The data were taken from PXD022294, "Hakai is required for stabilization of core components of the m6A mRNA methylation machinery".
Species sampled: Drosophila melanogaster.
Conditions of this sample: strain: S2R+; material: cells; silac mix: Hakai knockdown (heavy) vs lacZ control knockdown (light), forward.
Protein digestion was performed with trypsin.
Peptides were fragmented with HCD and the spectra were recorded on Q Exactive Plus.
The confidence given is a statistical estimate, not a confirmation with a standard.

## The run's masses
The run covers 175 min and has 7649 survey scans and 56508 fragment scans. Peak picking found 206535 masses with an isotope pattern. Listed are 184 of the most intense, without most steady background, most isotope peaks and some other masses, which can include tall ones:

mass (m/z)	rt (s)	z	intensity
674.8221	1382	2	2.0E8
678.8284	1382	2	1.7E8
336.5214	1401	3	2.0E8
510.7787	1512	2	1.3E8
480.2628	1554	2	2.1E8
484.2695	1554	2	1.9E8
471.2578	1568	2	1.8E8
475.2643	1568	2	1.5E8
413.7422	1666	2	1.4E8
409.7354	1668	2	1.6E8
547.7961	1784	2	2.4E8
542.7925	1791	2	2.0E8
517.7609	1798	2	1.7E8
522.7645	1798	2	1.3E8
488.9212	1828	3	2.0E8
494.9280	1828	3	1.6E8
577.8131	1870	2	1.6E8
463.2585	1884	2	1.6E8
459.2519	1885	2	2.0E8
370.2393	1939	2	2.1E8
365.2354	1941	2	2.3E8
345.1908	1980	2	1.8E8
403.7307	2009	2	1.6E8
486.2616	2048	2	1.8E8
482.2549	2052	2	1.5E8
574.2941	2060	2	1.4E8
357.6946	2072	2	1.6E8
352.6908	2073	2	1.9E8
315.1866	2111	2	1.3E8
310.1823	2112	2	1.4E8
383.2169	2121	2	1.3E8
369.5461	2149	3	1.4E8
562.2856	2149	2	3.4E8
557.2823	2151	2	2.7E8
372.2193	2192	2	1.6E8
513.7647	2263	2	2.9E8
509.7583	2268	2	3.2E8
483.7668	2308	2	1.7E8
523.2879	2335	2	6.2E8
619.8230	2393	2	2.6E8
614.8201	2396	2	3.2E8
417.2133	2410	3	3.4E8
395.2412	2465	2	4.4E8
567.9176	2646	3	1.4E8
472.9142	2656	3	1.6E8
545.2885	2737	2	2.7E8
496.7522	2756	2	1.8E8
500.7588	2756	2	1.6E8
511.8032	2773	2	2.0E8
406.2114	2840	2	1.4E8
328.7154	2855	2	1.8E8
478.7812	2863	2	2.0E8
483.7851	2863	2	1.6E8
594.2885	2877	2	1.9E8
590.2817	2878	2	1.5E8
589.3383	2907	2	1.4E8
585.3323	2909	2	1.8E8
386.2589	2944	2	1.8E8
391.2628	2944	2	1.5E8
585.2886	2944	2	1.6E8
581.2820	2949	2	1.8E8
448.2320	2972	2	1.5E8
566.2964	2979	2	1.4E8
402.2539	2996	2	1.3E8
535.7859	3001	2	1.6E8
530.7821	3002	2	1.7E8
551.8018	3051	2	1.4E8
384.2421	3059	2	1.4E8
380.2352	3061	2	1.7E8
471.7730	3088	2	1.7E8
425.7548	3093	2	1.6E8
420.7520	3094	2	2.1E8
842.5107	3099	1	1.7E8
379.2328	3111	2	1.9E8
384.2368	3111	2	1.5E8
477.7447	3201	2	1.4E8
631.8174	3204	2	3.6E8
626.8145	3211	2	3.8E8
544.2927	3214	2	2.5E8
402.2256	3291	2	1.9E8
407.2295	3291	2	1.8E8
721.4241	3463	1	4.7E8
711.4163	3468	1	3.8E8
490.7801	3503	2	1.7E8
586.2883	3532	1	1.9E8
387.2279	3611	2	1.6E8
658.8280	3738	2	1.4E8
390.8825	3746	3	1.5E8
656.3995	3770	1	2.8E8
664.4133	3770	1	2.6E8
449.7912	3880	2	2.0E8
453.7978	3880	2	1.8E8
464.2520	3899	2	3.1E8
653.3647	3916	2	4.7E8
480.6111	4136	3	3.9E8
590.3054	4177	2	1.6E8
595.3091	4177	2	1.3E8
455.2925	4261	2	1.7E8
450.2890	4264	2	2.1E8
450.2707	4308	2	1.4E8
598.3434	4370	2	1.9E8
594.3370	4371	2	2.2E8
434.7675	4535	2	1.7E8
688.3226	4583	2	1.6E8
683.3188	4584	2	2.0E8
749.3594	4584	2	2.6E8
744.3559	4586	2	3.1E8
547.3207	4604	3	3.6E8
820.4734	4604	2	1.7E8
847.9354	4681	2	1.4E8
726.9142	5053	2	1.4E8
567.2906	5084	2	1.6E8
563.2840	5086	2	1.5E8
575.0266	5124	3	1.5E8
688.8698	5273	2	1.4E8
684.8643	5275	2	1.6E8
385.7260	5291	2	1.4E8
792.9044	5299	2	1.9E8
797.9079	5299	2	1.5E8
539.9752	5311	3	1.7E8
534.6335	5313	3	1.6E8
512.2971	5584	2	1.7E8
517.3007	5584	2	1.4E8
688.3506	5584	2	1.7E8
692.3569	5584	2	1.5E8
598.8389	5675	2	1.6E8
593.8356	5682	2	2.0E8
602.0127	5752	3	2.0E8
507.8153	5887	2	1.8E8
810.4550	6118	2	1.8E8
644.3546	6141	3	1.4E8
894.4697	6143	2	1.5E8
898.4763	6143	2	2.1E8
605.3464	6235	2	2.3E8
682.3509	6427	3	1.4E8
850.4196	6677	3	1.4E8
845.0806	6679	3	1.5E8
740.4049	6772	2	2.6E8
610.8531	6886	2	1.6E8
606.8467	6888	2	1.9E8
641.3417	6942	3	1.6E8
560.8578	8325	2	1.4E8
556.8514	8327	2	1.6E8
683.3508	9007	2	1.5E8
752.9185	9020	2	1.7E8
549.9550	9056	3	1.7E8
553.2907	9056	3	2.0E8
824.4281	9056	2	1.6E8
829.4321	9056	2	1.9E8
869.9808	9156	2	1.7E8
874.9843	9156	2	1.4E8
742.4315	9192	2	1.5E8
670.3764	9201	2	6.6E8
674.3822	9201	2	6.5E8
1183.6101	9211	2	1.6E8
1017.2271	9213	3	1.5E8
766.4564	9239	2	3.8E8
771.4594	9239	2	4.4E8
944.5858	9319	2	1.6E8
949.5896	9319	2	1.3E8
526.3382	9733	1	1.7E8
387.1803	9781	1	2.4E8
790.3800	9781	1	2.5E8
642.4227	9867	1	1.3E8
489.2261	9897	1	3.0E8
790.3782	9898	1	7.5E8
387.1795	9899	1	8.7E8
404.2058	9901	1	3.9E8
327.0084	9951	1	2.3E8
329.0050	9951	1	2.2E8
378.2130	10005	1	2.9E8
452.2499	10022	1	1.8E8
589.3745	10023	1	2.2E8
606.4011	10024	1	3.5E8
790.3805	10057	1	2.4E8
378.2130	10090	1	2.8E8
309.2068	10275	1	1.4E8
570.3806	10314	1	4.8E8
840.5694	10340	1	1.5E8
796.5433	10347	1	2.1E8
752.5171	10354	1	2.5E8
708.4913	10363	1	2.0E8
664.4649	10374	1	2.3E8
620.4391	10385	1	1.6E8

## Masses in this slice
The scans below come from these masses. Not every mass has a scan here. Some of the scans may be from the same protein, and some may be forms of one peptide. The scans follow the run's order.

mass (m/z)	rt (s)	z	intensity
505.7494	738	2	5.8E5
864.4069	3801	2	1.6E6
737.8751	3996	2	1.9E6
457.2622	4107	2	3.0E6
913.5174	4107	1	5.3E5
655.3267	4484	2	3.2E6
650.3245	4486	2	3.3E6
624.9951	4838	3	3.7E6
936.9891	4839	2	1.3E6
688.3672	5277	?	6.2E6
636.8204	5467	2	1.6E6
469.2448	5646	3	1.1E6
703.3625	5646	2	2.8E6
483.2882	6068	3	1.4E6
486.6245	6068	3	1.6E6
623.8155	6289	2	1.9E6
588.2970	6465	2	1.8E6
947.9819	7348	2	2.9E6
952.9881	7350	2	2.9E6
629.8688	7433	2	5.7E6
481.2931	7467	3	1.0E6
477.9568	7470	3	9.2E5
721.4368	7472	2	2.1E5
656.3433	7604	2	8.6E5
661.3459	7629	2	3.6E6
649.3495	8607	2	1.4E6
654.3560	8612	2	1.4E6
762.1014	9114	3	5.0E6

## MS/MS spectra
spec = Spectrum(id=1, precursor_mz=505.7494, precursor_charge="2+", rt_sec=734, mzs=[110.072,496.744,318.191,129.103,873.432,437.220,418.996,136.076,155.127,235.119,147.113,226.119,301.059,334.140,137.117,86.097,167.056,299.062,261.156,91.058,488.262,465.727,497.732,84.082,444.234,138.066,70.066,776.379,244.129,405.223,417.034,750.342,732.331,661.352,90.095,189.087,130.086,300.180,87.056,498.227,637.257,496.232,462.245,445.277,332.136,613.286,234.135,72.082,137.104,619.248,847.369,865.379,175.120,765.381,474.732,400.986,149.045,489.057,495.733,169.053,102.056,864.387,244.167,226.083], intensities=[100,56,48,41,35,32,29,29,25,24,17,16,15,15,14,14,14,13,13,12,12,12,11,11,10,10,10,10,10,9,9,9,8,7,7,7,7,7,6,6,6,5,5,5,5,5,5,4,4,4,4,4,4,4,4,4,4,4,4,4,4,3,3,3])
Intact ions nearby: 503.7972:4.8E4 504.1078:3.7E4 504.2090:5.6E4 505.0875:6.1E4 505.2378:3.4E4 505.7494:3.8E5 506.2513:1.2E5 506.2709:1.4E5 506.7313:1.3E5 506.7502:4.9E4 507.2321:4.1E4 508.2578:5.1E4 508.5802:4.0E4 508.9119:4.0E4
Sequence: HPDSEALNK
How sure: 99%
Protein: RE67794p (Dmel\CG7246, Q9W397)
Peaks accounted for:
110.072: H immonium
496.744: p-H2O++
129.103: y1-H2O
873.432: y8
437.220: y8++
235.119: b2
147.113: y1
86.097: L/I immonium
261.156: y2
84.082: K-NH3 immonium
70.066: P immonium
776.379: y7
244.129: y2-NH3
750.342: b7
732.331: b7-H2O
661.352: y6
130.086: y1-NH3
87.056: N immonium
637.257: b6
445.277: y4
332.136: b3-H2O
613.286: PDSEAL internal
619.248: b6-H2O
102.056: E immonium
864.387: b8

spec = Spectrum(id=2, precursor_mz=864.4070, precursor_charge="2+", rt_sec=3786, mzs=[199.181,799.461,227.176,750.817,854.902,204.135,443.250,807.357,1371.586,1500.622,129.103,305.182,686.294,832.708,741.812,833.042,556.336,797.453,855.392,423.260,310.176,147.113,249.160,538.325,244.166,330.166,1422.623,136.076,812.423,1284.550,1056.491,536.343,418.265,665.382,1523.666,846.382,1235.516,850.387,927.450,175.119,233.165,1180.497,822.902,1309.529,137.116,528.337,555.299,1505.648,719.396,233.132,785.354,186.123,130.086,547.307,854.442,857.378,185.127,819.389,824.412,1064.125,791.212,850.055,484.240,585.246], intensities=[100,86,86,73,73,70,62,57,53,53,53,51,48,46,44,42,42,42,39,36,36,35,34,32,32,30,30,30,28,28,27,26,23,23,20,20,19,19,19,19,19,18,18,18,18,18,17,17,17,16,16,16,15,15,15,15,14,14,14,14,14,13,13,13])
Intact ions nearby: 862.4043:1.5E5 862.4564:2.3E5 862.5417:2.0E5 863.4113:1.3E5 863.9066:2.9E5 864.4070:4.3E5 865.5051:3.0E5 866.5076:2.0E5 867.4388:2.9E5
Sequence: LLESC(+125.05)EDHQELTGK at M+1
How sure: 99%
Protein: RE67794p (Dmel\CG7246, Q9W397)
Peaks accounted for:
199.181: a2
227.176: b2
750.817: y12++
854.902: p-H2O++
204.135: y2
443.250: b4
807.357: y13++
1371.586: y11
1500.622: y12
129.103: y1-H2O
305.182: y3
686.294: y11++
741.812: y12-H2O++
855.392: p-NH3++
147.113: y1
330.166: LES internal
1422.623: b11
812.423: y7
1284.550: y10
1056.491: y9
418.265: y4
1523.666: b12
927.450: y8
1180.497: b9
1309.529: b10
1505.648: b12-H2O
186.123: y2-H2O
130.086: y1-NH3
547.307: y5

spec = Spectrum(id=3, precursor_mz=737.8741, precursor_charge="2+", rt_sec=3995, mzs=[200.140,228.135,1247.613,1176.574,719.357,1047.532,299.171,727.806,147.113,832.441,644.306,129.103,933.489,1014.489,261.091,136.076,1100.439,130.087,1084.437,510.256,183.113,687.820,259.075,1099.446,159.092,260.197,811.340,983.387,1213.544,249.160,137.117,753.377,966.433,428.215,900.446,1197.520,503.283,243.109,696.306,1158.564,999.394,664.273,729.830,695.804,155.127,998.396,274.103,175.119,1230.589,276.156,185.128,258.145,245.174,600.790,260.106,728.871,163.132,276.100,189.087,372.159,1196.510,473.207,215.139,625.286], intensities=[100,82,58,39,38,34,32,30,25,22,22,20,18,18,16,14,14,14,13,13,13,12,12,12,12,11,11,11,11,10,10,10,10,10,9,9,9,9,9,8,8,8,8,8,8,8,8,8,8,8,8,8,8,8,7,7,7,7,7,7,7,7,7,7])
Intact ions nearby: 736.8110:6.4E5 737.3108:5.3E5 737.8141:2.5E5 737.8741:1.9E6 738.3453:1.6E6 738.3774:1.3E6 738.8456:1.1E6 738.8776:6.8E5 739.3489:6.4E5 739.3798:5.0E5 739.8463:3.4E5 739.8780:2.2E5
Sequence: NLAENTLSEQDIK
How sure: 99%
Protein: RE67794p (Dmel\CG7246, Q9W397)
Peaks accounted for:
200.140: a2
228.135: b2
1247.613: y11
1176.574: y10
719.357: y6
1047.532: y9
299.171: b3
147.113: y1
832.441: y7
129.103: y1-H2O
933.489: y8
130.087: y1-NH3
260.197: y2
428.215: b4
503.283: y4
1158.564: y10-H2O
1230.589: y11-NH3
185.128: LA internal
728.871: p-H2O++
215.139: TL internal

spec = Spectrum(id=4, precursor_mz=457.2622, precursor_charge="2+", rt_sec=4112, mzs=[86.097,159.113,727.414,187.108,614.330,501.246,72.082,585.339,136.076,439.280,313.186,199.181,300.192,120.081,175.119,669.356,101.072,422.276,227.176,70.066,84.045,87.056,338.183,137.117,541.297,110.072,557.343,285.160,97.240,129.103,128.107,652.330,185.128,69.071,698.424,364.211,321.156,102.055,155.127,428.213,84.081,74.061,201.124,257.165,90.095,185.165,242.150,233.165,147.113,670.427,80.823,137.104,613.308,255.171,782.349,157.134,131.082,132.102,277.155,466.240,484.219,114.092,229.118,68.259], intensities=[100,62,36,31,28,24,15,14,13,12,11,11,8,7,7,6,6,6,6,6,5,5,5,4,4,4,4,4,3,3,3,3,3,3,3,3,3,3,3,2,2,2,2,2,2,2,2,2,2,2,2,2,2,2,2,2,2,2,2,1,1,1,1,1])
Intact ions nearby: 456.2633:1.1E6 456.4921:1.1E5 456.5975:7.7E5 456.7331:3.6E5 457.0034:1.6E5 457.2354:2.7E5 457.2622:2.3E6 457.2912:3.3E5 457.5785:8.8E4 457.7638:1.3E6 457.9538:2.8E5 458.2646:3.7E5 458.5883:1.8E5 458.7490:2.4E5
Sequence: SVILYYR
How sure: 99%
Protein: RE67794p (Dmel\CG7246, Q9W397)
Peaks accounted for:
86.097: L/I immonium
159.113: a2
727.414: y5
187.108: b2
614.330: y4
501.246: y3
72.082: V immonium
136.076: Y immonium
199.181: IL-CO internal
300.192: b3
175.119: y1
227.176: IL internal
338.183: y2
364.211: y5++
321.156: y2-NH3
277.155: LY internal
484.219: y3-NH3

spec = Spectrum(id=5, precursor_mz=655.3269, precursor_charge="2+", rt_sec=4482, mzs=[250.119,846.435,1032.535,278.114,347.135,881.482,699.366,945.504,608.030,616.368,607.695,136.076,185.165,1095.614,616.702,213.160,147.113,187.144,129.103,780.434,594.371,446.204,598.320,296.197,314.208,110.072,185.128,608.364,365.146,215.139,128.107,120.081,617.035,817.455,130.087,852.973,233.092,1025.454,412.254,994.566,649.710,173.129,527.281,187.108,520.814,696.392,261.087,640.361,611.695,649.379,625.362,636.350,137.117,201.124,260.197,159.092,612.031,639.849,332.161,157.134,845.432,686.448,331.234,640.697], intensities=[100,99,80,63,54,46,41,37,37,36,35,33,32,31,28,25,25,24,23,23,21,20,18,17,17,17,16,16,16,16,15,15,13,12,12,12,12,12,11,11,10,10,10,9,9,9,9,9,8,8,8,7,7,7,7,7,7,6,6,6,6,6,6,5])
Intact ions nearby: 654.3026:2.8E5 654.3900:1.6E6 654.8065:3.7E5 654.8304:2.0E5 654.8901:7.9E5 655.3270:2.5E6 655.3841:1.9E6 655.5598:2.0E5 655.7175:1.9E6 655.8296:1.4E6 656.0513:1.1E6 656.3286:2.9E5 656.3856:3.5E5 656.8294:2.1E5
Sequence: NYSVFTADQVR(+10.01)
How sure: 99%
Protein: RE67794p (Dmel\CG7246, Q9W397)
Peaks accounted for:
250.119: a2
846.435: y7
1032.535: y9
278.114: b2
347.135: b3-H2O
699.366: y6
945.504: y8
136.076: Y immonium
446.204: b4-H2O
598.320: y5
185.128: y1
365.146: b3
120.081: F immonium
412.254: y3
527.281: y4
187.108: SV internal
261.087: b2-NH3

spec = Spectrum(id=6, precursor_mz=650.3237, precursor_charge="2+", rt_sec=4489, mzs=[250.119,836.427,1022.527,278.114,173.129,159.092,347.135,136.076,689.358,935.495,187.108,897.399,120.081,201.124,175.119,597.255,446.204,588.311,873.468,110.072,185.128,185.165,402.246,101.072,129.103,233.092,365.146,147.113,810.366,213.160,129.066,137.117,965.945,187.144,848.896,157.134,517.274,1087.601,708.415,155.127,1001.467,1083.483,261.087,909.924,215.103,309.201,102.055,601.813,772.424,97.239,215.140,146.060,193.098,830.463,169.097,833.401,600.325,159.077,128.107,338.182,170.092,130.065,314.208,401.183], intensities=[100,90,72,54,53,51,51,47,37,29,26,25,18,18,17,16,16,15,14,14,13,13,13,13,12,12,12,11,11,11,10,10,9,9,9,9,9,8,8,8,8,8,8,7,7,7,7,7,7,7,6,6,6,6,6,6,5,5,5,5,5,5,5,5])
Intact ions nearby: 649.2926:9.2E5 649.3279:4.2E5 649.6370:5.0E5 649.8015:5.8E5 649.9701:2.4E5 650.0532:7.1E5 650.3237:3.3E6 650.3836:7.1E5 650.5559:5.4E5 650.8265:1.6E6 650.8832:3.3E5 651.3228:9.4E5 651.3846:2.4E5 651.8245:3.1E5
Against scan 5, this peptide measures about 10.01 Da lighter. Recurring here: scan 5's b2 and b3. Moved by the same mass: scan 5's y1 to 175.119, y3 to 402.246, y4 to 517.274, y5 to 588.311, y6 to 689.358.
Sequence: NYSVFTADQVR
How sure: 99%
Protein: RE67794p (Dmel\CG7246, Q9W397)
Peaks accounted for:
250.119: a2
836.427: y7
1022.527: y9
278.114: b2
347.135: b3-H2O
136.076: Y immonium
689.358: y6
935.495: y8
187.108: SV internal
120.081: F immonium
175.119: y1
446.204: b4-H2O
588.311: y5
402.246: y3
101.072: Q immonium
365.146: b3
517.274: y4
261.087: b2-NH3
169.097: SV-H2O internal
Apparently also in the isolation window: DVWSNVTDM(+15.99)SK [z=2] - y1 147.113, b2 215.103, b3 401.183, y5 597.255, y7 810.366, y8 897.399, y9 1083.483

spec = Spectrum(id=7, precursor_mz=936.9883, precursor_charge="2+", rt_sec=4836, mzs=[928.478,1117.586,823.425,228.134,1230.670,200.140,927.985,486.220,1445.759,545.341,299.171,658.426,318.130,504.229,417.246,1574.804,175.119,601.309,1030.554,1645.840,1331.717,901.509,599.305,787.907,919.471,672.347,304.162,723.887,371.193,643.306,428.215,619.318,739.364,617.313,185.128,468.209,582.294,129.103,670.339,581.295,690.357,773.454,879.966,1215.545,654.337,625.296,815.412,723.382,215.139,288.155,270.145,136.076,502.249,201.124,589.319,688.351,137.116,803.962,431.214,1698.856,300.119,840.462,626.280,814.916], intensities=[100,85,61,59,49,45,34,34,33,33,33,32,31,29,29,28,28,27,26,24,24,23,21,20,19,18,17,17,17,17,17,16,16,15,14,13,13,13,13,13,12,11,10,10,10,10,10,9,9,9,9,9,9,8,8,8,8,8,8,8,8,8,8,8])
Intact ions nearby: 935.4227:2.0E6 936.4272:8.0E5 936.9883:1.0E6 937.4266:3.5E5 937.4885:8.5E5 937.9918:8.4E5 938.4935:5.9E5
Against scan 3, the neutral mass is about 398.23 Da heavier. Recurring here: scan 3's b2, b3 and b4. Moved by the same mass: that scan's y1 to 545.341 (y4 here), y2 to 658.426 (y5 here), y4 to 901.509 (y7 here), y6 to 1117.586 (y9 here), y7 to 1230.670 (y10 here).
Sequence: NLAENTLSEQDIKLER
How sure: 99%
Protein: RE67794p (Dmel\CG7246, Q9W397)
Peaks accounted for:
928.478: p-NH3++
1117.586: y9
823.425: y14++
228.134: b2
1230.670: y10
200.140: a2
927.985: p-H2O++
486.220: EQDI internal
1445.759: y12
545.341: y4
299.171: b3
658.426: y5
417.246: y3
1574.804: y13
175.119: y1
1030.554: y8
1645.840: y14
1331.717: y11
901.509: y7
787.907: y13++
304.162: y2
643.306: b6
428.215: b4
739.364: b7-NH3
185.128: LA internal
773.454: y6
879.966: y15++
1215.545: b11
625.296: b6-H2O
815.412: y14-NH3++ 13C
723.382: y12++
215.139: TL internal
201.124: LS internal
431.214: TLSE internal
1698.856: b15
626.280: b6-NH3
814.916: y14-NH3++

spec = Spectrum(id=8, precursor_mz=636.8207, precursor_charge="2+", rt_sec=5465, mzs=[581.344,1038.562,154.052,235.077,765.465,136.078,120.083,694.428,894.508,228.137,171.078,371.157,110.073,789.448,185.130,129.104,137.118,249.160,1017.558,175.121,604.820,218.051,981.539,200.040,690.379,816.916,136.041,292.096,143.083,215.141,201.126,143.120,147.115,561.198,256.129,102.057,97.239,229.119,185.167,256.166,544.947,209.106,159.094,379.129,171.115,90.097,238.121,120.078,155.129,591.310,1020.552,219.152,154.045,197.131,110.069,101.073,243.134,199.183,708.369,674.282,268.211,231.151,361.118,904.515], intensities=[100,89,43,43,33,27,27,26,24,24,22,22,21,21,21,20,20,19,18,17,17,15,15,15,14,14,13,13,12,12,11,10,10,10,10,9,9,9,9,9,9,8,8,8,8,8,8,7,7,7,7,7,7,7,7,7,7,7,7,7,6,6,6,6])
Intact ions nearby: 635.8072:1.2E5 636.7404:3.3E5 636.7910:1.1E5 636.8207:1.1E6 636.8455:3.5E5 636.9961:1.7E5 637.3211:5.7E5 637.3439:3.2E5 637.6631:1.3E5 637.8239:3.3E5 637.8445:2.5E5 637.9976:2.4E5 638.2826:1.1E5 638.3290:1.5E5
Sequence: SM(+15.99)GSEALPLWR(+10.01)
How sure: 99%
Protein: RE67794p (Dmel\CG7246, Q9W397)
Peaks accounted for:
581.344: y4
1038.562: y9
235.077: b2
765.465: y6
694.428: y5
894.508: y7
171.078: b2-CH4SO
185.130: y1
604.820: p-CH4SO++
981.539: y8
292.096: b3
561.198: b6-H2O
159.094: W immonium
379.129: b4
1020.552: y9-H2O
674.282: b7-H2O
361.118: b4-H2O

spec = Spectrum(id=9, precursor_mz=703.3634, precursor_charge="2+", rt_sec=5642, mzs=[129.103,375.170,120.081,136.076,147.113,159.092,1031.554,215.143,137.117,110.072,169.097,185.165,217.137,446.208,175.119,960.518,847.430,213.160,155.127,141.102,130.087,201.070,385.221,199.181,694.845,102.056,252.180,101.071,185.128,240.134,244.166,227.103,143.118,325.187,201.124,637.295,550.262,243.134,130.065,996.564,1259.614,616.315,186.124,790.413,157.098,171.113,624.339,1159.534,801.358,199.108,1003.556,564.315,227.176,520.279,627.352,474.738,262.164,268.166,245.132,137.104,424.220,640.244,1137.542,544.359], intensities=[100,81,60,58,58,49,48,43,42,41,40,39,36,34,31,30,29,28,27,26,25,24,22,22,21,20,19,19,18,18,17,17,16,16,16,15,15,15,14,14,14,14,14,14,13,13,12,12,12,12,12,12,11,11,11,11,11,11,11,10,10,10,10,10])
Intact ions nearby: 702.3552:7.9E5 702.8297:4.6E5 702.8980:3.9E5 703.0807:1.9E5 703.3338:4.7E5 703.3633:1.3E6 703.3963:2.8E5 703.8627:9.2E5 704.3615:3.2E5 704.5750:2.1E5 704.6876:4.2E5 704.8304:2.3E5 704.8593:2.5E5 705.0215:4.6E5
Sequence: RLDEIYGLAC(+125.05)K
How sure: 99%
Protein: RE67794p (Dmel\CG7246, Q9W397)
Peaks accounted for:
129.103: y1-H2O
375.170: y2
136.076: Y immonium
147.113: y1
1031.554: b9
446.208: y3
960.518: b8
847.430: b7
130.087: y1-NH3
385.221: b3
694.845: p-NH3++
102.056: E immonium
252.180: b2-H2O
1259.614: b10
616.315: y5
790.413: b6
1003.556: a9
627.352: b5
424.220: b7++

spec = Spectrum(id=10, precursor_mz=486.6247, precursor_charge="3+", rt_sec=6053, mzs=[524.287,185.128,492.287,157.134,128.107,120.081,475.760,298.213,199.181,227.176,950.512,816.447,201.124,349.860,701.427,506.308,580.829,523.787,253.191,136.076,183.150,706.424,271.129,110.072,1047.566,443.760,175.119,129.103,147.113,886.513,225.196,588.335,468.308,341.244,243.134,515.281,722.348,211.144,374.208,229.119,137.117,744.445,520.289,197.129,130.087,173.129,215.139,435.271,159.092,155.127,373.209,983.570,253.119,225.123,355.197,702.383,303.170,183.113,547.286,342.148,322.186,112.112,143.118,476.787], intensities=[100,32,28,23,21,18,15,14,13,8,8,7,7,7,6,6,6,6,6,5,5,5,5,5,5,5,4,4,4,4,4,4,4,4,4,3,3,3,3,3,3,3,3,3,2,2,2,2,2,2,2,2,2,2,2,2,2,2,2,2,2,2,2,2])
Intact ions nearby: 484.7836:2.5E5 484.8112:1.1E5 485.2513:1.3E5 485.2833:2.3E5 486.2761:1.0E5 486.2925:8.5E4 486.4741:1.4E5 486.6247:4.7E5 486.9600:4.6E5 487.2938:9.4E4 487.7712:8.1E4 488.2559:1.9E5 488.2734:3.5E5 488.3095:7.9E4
Sequence: LAILPPM(+15.99)SLALHR(+10.01)
How sure: 99%
Protein: RE67794p (Dmel\CG7246, Q9W397)
Peaks accounted for:
524.287: y9++
185.128: b2
492.287: y9-CH4SO++
157.134: a2
475.760: y8++
298.213: b3
199.181: IL-CO internal
227.176: IL internal
950.512: y8
201.124: SL internal
506.308: y4
580.829: y10++
183.150: LP-CO internal
706.424: y6
110.072: H immonium
1047.566: y9
443.760: y8-CH4SO++
886.513: y8-CH4SO
515.281: y9-H2O++
211.144: LP internal
173.129: SL-CO internal
435.271: y3
983.570: y9-CH4SO
183.113: SL-H2O internal
342.148: PPM(+15.99) internal
322.186: y2

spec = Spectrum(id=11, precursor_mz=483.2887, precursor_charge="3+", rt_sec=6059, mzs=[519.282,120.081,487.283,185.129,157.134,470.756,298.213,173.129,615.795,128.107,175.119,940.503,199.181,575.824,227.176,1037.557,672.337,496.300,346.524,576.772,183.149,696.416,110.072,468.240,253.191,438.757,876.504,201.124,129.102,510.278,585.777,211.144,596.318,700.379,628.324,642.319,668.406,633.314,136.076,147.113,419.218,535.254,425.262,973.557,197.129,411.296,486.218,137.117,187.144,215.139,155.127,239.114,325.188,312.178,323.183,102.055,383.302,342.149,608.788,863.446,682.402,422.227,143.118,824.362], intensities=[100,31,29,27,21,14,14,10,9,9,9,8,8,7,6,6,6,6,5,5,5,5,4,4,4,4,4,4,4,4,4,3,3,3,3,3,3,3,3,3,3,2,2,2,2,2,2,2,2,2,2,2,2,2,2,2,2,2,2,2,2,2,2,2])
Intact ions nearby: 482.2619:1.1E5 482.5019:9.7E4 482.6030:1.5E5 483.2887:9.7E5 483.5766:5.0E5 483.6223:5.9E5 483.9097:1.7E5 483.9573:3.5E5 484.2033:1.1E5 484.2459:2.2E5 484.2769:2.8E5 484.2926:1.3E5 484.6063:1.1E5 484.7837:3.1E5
Compared with scan 10, this peptide measures about 10.01 Da lighter. Shared peaks include scan 10's b2 and b3. Moved by the same mass: that scan's y2 to 312.178, y3 to 425.262, y4 to 496.300, y6 to 696.416, y8 to 940.503.
Sequence: LAILPPM(+15.99)SLALHR
How sure: 99%
Protein: RE67794p (Dmel\CG7246, Q9W397)
Peaks accounted for:
519.282: y9++
487.283: y9-CH4SO++
185.129: b2
157.134: a2
470.756: y8++
298.213: b3
173.129: SL-CO internal
175.119: y1
940.503: y8
199.181: IL-CO internal
575.824: y10++
227.176: IL internal
1037.557: y9
496.300: y4
183.149: LP-CO internal
696.416: y6
110.072: H immonium
438.757: y8-CH4SO++
876.504: y8-CH4SO
201.124: SL internal
510.278: y9-H2O++
211.144: LP internal
425.262: y3
973.557: y9-CH4SO
411.296: b4
312.178: y2
383.302: a4
342.149: PPM(+15.99) internal
422.227: y7++

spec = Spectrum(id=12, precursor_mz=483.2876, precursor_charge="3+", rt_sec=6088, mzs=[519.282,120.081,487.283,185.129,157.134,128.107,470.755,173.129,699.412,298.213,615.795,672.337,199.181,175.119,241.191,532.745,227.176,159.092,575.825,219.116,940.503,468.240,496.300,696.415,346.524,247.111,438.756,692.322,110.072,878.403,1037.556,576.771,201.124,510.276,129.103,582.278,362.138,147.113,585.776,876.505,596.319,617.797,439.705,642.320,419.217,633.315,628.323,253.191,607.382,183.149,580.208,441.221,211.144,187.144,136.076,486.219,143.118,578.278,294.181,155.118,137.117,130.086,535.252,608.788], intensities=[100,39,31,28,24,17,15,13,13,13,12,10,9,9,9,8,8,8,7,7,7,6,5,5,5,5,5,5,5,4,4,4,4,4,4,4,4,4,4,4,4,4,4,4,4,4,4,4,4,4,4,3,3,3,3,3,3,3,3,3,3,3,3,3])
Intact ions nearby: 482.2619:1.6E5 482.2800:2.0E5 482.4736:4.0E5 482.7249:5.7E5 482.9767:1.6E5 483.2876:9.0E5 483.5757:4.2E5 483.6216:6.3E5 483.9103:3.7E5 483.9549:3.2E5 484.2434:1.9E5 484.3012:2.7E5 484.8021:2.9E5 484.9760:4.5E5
The same precursor as scan 11 and at about the same time. Shared peaks include scan 11's y1, y4, y6, y8, y8++, y9, y9++ and y10++.
Sequence: LAILPPM(+15.99)SLALHR
How sure: 99%
Protein: RE67794p (Dmel\CG7246, Q9W397)
Peaks accounted for:
519.282: y9++
487.283: y9-CH4SO++
185.129: b2
157.134: a2
470.755: y8++
173.129: SL-CO internal
298.213: b3
199.181: IL-CO internal
175.119: y1
227.176: IL internal
575.825: y10++
940.503: y8
496.300: y4
696.415: y6
438.756: y8-CH4SO++
110.072: H immonium
1037.556: y9
201.124: SL internal
510.276: y9-H2O++
876.505: y8-CH4SO
183.149: LP-CO internal
211.144: LP internal

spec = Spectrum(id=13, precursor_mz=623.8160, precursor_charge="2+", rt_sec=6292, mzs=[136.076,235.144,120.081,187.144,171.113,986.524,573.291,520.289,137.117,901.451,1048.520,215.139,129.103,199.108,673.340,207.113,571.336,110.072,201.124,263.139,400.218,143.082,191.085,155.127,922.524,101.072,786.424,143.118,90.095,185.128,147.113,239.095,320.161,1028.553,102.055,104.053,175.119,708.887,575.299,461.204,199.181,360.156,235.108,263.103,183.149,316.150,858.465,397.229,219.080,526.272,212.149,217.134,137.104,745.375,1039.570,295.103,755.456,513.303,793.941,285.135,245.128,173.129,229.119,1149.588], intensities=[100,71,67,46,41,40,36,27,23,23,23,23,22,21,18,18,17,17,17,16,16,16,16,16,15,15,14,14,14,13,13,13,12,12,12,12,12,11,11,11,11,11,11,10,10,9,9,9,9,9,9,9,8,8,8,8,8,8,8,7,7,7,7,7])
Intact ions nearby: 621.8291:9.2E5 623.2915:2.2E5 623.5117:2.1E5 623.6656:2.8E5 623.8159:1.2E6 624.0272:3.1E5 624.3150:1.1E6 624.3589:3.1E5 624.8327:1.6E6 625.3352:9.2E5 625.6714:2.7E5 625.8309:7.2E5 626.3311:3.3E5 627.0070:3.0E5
Sequence: SMGSEALPLWR
How sure: 45%
Other possibilities: other (55%)
Protein: RE67794p (Dmel\CG7246, Q9W397), if the peptide is right
Peaks accounted for:
571.336: y4
191.085: a2
1028.553: y9
102.055: E immonium
104.053: M immonium
175.119: y1
219.080: b2
755.456: y6

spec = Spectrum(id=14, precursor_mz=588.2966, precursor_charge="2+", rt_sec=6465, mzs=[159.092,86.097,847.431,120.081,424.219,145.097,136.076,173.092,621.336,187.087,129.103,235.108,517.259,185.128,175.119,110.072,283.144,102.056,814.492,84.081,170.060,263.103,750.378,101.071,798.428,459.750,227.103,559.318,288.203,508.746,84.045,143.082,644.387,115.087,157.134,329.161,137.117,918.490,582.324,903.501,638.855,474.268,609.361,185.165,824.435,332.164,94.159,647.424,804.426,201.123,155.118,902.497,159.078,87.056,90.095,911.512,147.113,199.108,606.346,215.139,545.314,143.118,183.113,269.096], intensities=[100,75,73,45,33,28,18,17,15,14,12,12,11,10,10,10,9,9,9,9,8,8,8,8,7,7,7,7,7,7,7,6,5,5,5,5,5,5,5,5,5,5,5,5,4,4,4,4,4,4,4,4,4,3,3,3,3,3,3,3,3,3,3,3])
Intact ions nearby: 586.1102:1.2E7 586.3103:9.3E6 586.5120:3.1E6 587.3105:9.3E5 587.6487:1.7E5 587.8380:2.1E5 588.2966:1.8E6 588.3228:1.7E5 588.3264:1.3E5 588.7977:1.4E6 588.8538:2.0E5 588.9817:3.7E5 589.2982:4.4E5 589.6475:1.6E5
Sequence: AAWPEFGELR
How sure: 99%
Protein: RE67794p (Dmel\CG7246, Q9W397)
Peaks accounted for:
159.092: W immonium
86.097: L/I immonium
847.431: y7
120.081: F immonium
424.219: y7++
621.336: y5
517.259: y8++
175.119: y1
102.056: E immonium
750.378: y6
227.103: PE internal
288.203: y2
508.746: y8-NH3++
84.045: E-H2O immonium
143.082: b2
115.087: a2
329.161: b3
474.268: y4
199.108: PE-CO internal

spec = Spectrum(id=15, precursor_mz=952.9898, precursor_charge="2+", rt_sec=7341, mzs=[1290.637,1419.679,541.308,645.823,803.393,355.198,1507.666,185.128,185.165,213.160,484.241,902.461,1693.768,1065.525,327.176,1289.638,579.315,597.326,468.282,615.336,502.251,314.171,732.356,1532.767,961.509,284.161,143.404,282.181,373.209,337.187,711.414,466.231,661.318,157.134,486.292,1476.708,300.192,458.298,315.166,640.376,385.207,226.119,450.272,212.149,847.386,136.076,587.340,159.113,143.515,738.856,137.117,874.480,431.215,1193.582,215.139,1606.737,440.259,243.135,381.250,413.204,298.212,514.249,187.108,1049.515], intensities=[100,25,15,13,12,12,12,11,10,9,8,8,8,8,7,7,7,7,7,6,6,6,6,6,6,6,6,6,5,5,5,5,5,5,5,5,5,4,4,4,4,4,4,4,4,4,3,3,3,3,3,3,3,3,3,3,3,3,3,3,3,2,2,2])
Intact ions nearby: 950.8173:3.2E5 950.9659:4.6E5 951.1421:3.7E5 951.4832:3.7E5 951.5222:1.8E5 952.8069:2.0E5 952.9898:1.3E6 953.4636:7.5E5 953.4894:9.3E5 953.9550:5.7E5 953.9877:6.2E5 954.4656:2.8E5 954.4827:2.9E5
Sequence: ALSTLEPQYVAAFEAER(+10.01)
How sure: 99%
Protein: RE67794p (Dmel\CG7246, Q9W397)
Peaks accounted for:
1290.637: y11
1419.679: y12
645.823: y11++
803.393: y7
355.198: b4-H2O
185.128: b2
902.461: y8
1065.525: y9
597.326: b6-H2O
468.282: b5-H2O
615.336: b6
314.171: y2
732.356: y6
1532.767: y13
373.209: b4
661.318: y5
157.134: a2
486.292: b5
458.298: a5
385.207: y3
226.119: PQ internal
136.076: Y immonium
587.340: a6
431.215: STLE internal
1193.582: y10
215.139: TL internal
243.135: LE internal
514.249: y4

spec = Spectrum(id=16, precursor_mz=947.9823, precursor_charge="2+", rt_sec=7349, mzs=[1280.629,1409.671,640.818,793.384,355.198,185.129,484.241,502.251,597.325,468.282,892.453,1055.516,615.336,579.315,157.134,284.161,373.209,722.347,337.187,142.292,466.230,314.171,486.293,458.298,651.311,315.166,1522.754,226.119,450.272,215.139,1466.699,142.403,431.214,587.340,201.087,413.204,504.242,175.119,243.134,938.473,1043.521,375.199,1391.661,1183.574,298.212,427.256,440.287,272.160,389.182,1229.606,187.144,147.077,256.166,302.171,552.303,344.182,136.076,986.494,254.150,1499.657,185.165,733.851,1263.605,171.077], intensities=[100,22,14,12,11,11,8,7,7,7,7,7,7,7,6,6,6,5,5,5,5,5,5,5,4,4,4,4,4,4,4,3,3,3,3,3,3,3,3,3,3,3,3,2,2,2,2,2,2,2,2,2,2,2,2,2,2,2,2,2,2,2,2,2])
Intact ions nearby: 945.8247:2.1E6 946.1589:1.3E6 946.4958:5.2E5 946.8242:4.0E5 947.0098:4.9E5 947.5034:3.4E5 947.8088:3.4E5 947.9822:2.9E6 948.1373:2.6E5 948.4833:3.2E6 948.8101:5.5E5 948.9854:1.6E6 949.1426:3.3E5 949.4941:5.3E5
Against scan 15, this peptide measures about 10.01 Da lighter. Recurring here: scan 15's b2, b4, b5 and b6. Moved by the same mass: that scan's y3 to 375.199, y4 to 504.242, y5 to 651.311, y6 to 722.347, y7 to 793.384.
Sequence: ALSTLEPQYVAAFEAER
How sure: 99%
Protein: RE67794p (Dmel\CG7246, Q9W397)
Peaks accounted for:
1280.629: y11
1409.671: y12
640.818: y11++
793.384: y7
355.198: b4-H2O
185.129: b2
597.325: b6-H2O
468.282: b5-H2O
892.453: y8
1055.516: y9
615.336: b6
157.134: a2
284.161: LST-H2O internal
373.209: b4
722.347: y6
486.293: b5
458.298: a5
651.311: y5
1522.754: y13
226.119: PQ internal
215.139: TL internal
431.214: STLE internal
587.340: a6
201.087: EA internal
504.242: y4
175.119: y1
243.134: LE internal
375.199: y3
1391.661: y12-H2O
1183.574: y10
272.160: b3
389.182: PQY internal
187.144: TL-CO internal
302.171: LST internal
344.182: TLE internal
136.076: Y immonium
254.150: b3-H2O
1263.605: y11-NH3

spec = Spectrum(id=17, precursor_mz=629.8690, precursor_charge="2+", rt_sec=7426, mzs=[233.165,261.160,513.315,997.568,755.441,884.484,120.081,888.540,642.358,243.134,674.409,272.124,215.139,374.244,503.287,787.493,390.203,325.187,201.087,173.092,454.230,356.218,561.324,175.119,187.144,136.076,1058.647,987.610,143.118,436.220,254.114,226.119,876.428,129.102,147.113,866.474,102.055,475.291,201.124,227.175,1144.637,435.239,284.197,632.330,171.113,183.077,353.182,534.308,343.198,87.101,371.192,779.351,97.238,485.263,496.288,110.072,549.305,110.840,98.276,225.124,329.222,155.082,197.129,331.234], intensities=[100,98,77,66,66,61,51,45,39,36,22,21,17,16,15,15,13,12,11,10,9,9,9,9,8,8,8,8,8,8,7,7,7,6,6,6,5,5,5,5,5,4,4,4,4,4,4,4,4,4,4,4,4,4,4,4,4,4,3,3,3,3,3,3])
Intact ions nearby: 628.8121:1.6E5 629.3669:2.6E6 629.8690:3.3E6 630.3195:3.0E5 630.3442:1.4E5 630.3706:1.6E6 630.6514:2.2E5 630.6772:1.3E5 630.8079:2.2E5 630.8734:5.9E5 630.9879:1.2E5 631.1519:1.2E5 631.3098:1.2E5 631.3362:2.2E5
Sequence: EAAVTILTEALK
How sure: 99%
Protein: RE67794p (Dmel\CG7246, Q9W397)
Peaks accounted for:
888.540: y8
674.409: y6
272.124: b3
787.493: y7
201.087: b2
173.092: a2
454.230: b5-H2O
561.324: y5
1058.647: y10
987.610: y9
254.114: b3-H2O
129.102: y1-H2O
147.113: y1
102.055: a1
183.077: b2-H2O
353.182: b4-H2O
343.198: a4
371.192: b4
331.234: y3
Apparently also in the isolation window: LFLELEPQLR [z=2] - y1 175.119, b2 261.160, b3 374.244, b4 503.287, y4 513.315, y5 642.358, y6 755.441, y7 884.484, y8 997.568, y9 1144.637

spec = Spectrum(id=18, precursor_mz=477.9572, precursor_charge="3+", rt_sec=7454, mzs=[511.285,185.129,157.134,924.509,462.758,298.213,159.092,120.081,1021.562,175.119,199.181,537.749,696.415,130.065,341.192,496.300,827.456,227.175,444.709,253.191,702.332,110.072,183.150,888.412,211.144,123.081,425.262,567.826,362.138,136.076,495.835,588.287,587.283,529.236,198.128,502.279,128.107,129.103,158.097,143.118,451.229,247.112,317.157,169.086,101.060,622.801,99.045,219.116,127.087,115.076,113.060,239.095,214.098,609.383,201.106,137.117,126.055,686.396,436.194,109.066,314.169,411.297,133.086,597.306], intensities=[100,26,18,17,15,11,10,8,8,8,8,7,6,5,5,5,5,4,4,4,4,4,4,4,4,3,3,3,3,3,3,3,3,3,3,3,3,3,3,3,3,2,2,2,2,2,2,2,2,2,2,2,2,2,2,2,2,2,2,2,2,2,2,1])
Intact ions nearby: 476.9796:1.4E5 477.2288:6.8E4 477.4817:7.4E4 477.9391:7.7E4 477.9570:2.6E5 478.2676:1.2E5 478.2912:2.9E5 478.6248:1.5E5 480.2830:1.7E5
Compared with scan 12, the neutral mass is about 15.99 Da lighter. The peaks in common include that scan's b2, b3, y1, y4 and y6. Shifted by that mass, divided by the ion's charge: scan 12's y8 to 924.509, y8++ to 462.758, y9 to 1021.562, y9++ to 511.285, y10++ to 567.826.
Sequence: LAILPPMSLALHR
How sure: 99%
Protein: RE67794p (Dmel\CG7246, Q9W397)
Peaks accounted for:
511.285: y9++
185.129: b2
157.134: a2
924.509: y8
462.758: y8++
298.213: b3
1021.562: y9
175.119: y1
199.181: IL-CO internal
696.415: y6
496.300: y4
827.456: y7
227.175: IL internal
110.072: H immonium
183.150: LP-CO internal
211.144: LP internal
425.262: y3
567.826: y10++
502.279: y9-H2O++
609.383: y5
411.297: b4
597.306: PPMSLA internal

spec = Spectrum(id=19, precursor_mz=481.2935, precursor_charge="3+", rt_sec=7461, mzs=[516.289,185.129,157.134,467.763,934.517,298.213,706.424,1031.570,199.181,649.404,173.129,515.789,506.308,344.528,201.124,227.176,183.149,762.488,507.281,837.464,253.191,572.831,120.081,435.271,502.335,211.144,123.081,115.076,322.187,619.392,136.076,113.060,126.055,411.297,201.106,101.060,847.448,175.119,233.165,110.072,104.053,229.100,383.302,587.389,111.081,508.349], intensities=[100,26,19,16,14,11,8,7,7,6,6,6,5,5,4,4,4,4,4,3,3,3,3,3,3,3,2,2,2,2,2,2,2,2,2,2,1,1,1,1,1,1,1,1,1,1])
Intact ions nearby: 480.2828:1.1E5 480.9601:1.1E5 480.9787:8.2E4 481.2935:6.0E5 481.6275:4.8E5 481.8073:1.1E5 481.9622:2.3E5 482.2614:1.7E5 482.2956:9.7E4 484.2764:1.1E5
Compared with scan 18, this peptide measures about 10.01 Da heavier. Shared peaks include scan 18's b2, b3 and b4. Moved by the same mass: that scan's y3 to 435.271, y4 to 506.308, y5 to 619.392, y6 to 706.424, y7 to 837.464.
Sequence: LAILPPMSLALHR(+10.01)
How sure: 99%
Protein: RE67794p (Dmel\CG7246, Q9W397)
Peaks accounted for:
516.289: y9++
185.129: b2
157.134: a2
467.763: y8++
934.517: y8
298.213: b3
706.424: y6
1031.570: y9
199.181: IL-CO internal
173.129: SL-CO internal
506.308: y4
201.124: SL internal
227.176: IL internal
183.149: LP-CO internal
507.281: y9-H2O++
837.464: y7
572.831: y10++
435.271: y3
211.144: LP internal
322.187: y2
619.392: y5
411.297: b4
201.106: PM-CO internal
110.072: H immonium
104.053: M immonium
229.100: PM internal
383.302: a4
587.389: b6-H2O
508.349: b5

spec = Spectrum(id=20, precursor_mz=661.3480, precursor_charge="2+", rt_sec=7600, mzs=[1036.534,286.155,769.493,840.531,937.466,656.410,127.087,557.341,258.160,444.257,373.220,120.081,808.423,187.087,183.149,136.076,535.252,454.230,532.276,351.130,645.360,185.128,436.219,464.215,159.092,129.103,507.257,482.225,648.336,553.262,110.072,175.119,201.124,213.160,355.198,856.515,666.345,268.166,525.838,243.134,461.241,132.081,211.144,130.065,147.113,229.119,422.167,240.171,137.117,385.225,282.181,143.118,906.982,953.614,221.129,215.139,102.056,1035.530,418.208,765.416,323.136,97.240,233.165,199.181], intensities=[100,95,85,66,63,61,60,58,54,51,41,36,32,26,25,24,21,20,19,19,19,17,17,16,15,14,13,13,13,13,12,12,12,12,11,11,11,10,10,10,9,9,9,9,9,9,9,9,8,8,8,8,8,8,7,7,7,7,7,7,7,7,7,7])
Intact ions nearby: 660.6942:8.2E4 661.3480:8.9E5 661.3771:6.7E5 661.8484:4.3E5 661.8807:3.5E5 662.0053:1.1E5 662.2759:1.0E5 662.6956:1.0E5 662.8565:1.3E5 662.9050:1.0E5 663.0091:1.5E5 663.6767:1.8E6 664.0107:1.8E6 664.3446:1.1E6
Sequence: VWVEYLAFER(+10.01)
How sure: 99%
Protein: RE67794p (Dmel\CG7246, Q9W397)
Peaks accounted for:
1036.534: y8
286.155: b2
937.466: y7
258.160: a2
120.081: F immonium
808.423: y6
136.076: Y immonium
532.276: y4
645.360: y5
185.128: y1
159.092: W immonium
461.241: y3
385.225: b3
102.056: E immonium

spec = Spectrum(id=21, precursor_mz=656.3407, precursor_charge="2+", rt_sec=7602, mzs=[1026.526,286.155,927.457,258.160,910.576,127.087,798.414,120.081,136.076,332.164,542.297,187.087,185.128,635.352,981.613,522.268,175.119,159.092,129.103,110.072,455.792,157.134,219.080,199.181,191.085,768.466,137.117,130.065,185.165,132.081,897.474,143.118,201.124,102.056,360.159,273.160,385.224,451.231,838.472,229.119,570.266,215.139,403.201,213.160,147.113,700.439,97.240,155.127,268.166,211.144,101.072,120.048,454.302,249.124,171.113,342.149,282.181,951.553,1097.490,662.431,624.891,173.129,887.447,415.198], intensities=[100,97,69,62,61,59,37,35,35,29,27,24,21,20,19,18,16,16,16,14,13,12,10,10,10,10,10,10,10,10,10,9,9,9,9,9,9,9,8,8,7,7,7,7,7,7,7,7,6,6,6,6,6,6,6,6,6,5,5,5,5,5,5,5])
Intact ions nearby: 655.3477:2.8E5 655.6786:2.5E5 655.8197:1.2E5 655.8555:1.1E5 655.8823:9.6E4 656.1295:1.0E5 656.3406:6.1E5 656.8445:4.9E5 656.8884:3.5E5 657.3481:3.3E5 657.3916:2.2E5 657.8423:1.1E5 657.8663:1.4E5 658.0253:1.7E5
Compared with scan 20, this peptide measures about 10.01 Da lighter. The peaks in common include that scan's b2 and b3. Moved by the same mass: scan 20's y1 to 175.119, y3 to 451.231, y4 to 522.268, y5 to 635.352, y6 to 798.414.
Sequence: VWVEYLAFER
How sure: 99%
Protein: RE67794p (Dmel\CG7246, Q9W397)
Peaks accounted for:
1026.526: y8
286.155: b2
927.457: y7
258.160: a2
798.414: y6
120.081: F immonium
136.076: Y immonium
185.128: LA internal
635.352: y5
522.268: y4
175.119: y1
159.092: W immonium
157.134: LA-CO internal
201.124: VE-CO internal
102.056: E immonium
385.224: b3
451.231: y3
229.119: VE internal
415.198: WVE internal

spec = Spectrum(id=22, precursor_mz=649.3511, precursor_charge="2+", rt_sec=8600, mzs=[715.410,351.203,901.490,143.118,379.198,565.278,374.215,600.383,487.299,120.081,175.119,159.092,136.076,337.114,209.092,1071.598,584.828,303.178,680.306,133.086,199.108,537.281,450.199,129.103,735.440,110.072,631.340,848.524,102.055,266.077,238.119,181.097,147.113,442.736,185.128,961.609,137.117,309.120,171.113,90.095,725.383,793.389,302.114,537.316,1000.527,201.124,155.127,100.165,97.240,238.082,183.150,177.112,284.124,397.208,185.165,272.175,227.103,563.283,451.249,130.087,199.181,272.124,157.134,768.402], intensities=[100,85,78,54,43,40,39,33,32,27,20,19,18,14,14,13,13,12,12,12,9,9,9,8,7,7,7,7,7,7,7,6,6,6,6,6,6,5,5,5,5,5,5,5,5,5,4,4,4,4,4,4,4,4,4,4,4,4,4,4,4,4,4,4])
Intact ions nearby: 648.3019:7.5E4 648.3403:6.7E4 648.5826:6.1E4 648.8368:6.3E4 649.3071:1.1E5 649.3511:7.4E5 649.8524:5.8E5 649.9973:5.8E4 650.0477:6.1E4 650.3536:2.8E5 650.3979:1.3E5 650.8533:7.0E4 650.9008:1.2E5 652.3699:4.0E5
Sequence: EPGLWDLLAQR
How sure: 99%
Protein: RE67794p (Dmel\CG7246, Q9W397)
Peaks accounted for:
715.410: y6
901.490: y7
143.118: GL-CO internal
379.198: b4-H2O
565.278: b5-H2O
374.215: y3
600.383: y5
487.299: y4
175.119: y1
159.092: W immonium
209.092: b2-H2O
1071.598: y9
584.828: y10++
303.178: y2
680.306: b6-H2O
199.108: a2
102.055: a1
442.736: y7-NH3++
185.128: LA internal
171.113: GL internal
793.389: b7-H2O
302.114: WD internal
284.124: b3
397.208: b4
227.103: b2
451.249: y7++
157.134: LA-CO internal

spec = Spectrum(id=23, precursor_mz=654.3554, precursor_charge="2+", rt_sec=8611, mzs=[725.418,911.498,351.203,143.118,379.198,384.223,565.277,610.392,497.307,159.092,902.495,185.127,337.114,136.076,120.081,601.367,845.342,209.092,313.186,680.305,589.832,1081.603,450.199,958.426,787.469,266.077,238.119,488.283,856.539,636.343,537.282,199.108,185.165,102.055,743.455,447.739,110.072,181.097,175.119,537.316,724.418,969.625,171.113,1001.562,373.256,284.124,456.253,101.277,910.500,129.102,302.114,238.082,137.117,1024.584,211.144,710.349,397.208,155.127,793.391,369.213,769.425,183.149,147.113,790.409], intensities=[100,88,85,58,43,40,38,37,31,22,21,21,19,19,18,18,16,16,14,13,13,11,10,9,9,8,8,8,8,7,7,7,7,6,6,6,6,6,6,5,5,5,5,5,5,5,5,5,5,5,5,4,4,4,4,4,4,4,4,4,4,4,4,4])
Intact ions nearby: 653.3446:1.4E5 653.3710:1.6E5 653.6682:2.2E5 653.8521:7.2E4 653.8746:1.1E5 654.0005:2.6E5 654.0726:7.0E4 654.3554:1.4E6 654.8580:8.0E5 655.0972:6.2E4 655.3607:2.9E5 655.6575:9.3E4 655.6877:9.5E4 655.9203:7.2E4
Relative to scan 22, this peptide measures about 10.01 Da heavier. Shared peaks include scan 22's b3 and b4. Moved by the same mass: that scan's y1 to 185.127, y2 to 313.186, y3 to 384.223, y4 to 497.307, y5 to 610.392.
Sequence: EPGLWDLLAQR(+10.01)
How sure: 99%
Protein: RE67794p (Dmel\CG7246, Q9W397)
Peaks accounted for:
725.418: y6
911.498: y7
143.118: GL-CO internal
379.198: b4-H2O
384.223: y3
565.277: b5-H2O
610.392: y5
497.307: y4
159.092: W immonium
185.127: y1
209.092: b2-H2O
313.186: y2
680.305: b6-H2O
589.832: y10++
1081.603: y9
199.108: a2
102.055: a1
447.739: y7-NH3++
171.113: GL internal
284.124: b3
456.253: y7++
302.114: WD internal
1024.584: y8
397.208: b4
793.391: b7-H2O
369.213: a4

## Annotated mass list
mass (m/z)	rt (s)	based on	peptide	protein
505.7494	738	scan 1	HPDSEALNK	RE67794p (Q9W397)
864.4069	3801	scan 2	LLESC(+125.05)EDHQELTGK at M+1	RE67794p (Q9W397)
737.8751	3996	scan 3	NLAENTLSEQDIK	RE67794p (Q9W397)
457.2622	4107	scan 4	SVILYYR	RE67794p (Q9W397)
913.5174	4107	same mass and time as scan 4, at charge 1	SVILYYR	RE67794p (Q9W397)
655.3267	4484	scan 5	NYSVFTADQVR(+10.01)	RE67794p (Q9W397)
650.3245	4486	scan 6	NYSVFTADQVR	RE67794p (Q9W397)
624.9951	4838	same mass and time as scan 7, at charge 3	NLAENTLSEQDIKLER	RE67794p (Q9W397)
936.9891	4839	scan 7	NLAENTLSEQDIKLER	RE67794p (Q9W397)
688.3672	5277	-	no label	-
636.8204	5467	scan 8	SM(+15.99)GSEALPLWR(+10.01)	RE67794p (Q9W397)
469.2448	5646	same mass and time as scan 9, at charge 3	RLDEIYGLAC(+125.05)K	RE67794p (Q9W397)
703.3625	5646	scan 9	RLDEIYGLAC(+125.05)K	RE67794p (Q9W397)
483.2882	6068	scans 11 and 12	LAILPPM(+15.99)SLALHR	RE67794p (Q9W397)
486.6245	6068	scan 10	LAILPPM(+15.99)SLALHR(+10.01)	RE67794p (Q9W397)
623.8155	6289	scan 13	SMGSEALPLWR (only a guess)	RE67794p (Q9W397), if the peptide is right
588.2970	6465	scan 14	AAWPEFGELR	RE67794p (Q9W397)
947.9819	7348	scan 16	ALSTLEPQYVAAFEAER	RE67794p (Q9W397)
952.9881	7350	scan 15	ALSTLEPQYVAAFEAER(+10.01)	RE67794p (Q9W397)
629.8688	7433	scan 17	EAAVTILTEALK	RE67794p (Q9W397)
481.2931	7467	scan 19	LAILPPMSLALHR(+10.01)	RE67794p (Q9W397)
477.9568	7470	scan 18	LAILPPMSLALHR	RE67794p (Q9W397)
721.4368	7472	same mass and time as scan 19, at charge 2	LAILPPMSLALHR(+10.01)	RE67794p (Q9W397)
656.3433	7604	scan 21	VWVEYLAFER	RE67794p (Q9W397)
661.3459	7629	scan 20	VWVEYLAFER(+10.01)	RE67794p (Q9W397)
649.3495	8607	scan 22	EPGLWDLLAQR	RE67794p (Q9W397)
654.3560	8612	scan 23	EPGLWDLLAQR(+10.01)	RE67794p (Q9W397)
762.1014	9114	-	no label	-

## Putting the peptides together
- Scans 1, 2, 3, 4, 5, 6, 7, 8, 9, 10, 11, 12, 14, 15, 16, 17, 18, 19, 20, 21, 22 and 23: 14 peptides of RE67794p (Dmel\CG7246, Q9W397). These scans cover residues 21-31, 170-178, 196-211, 232-245, 261-271, 388-399, 433-450, 460-480, 503-515, 553-562 and 577-593 of its 602 residues. Scan 13 may belong here too.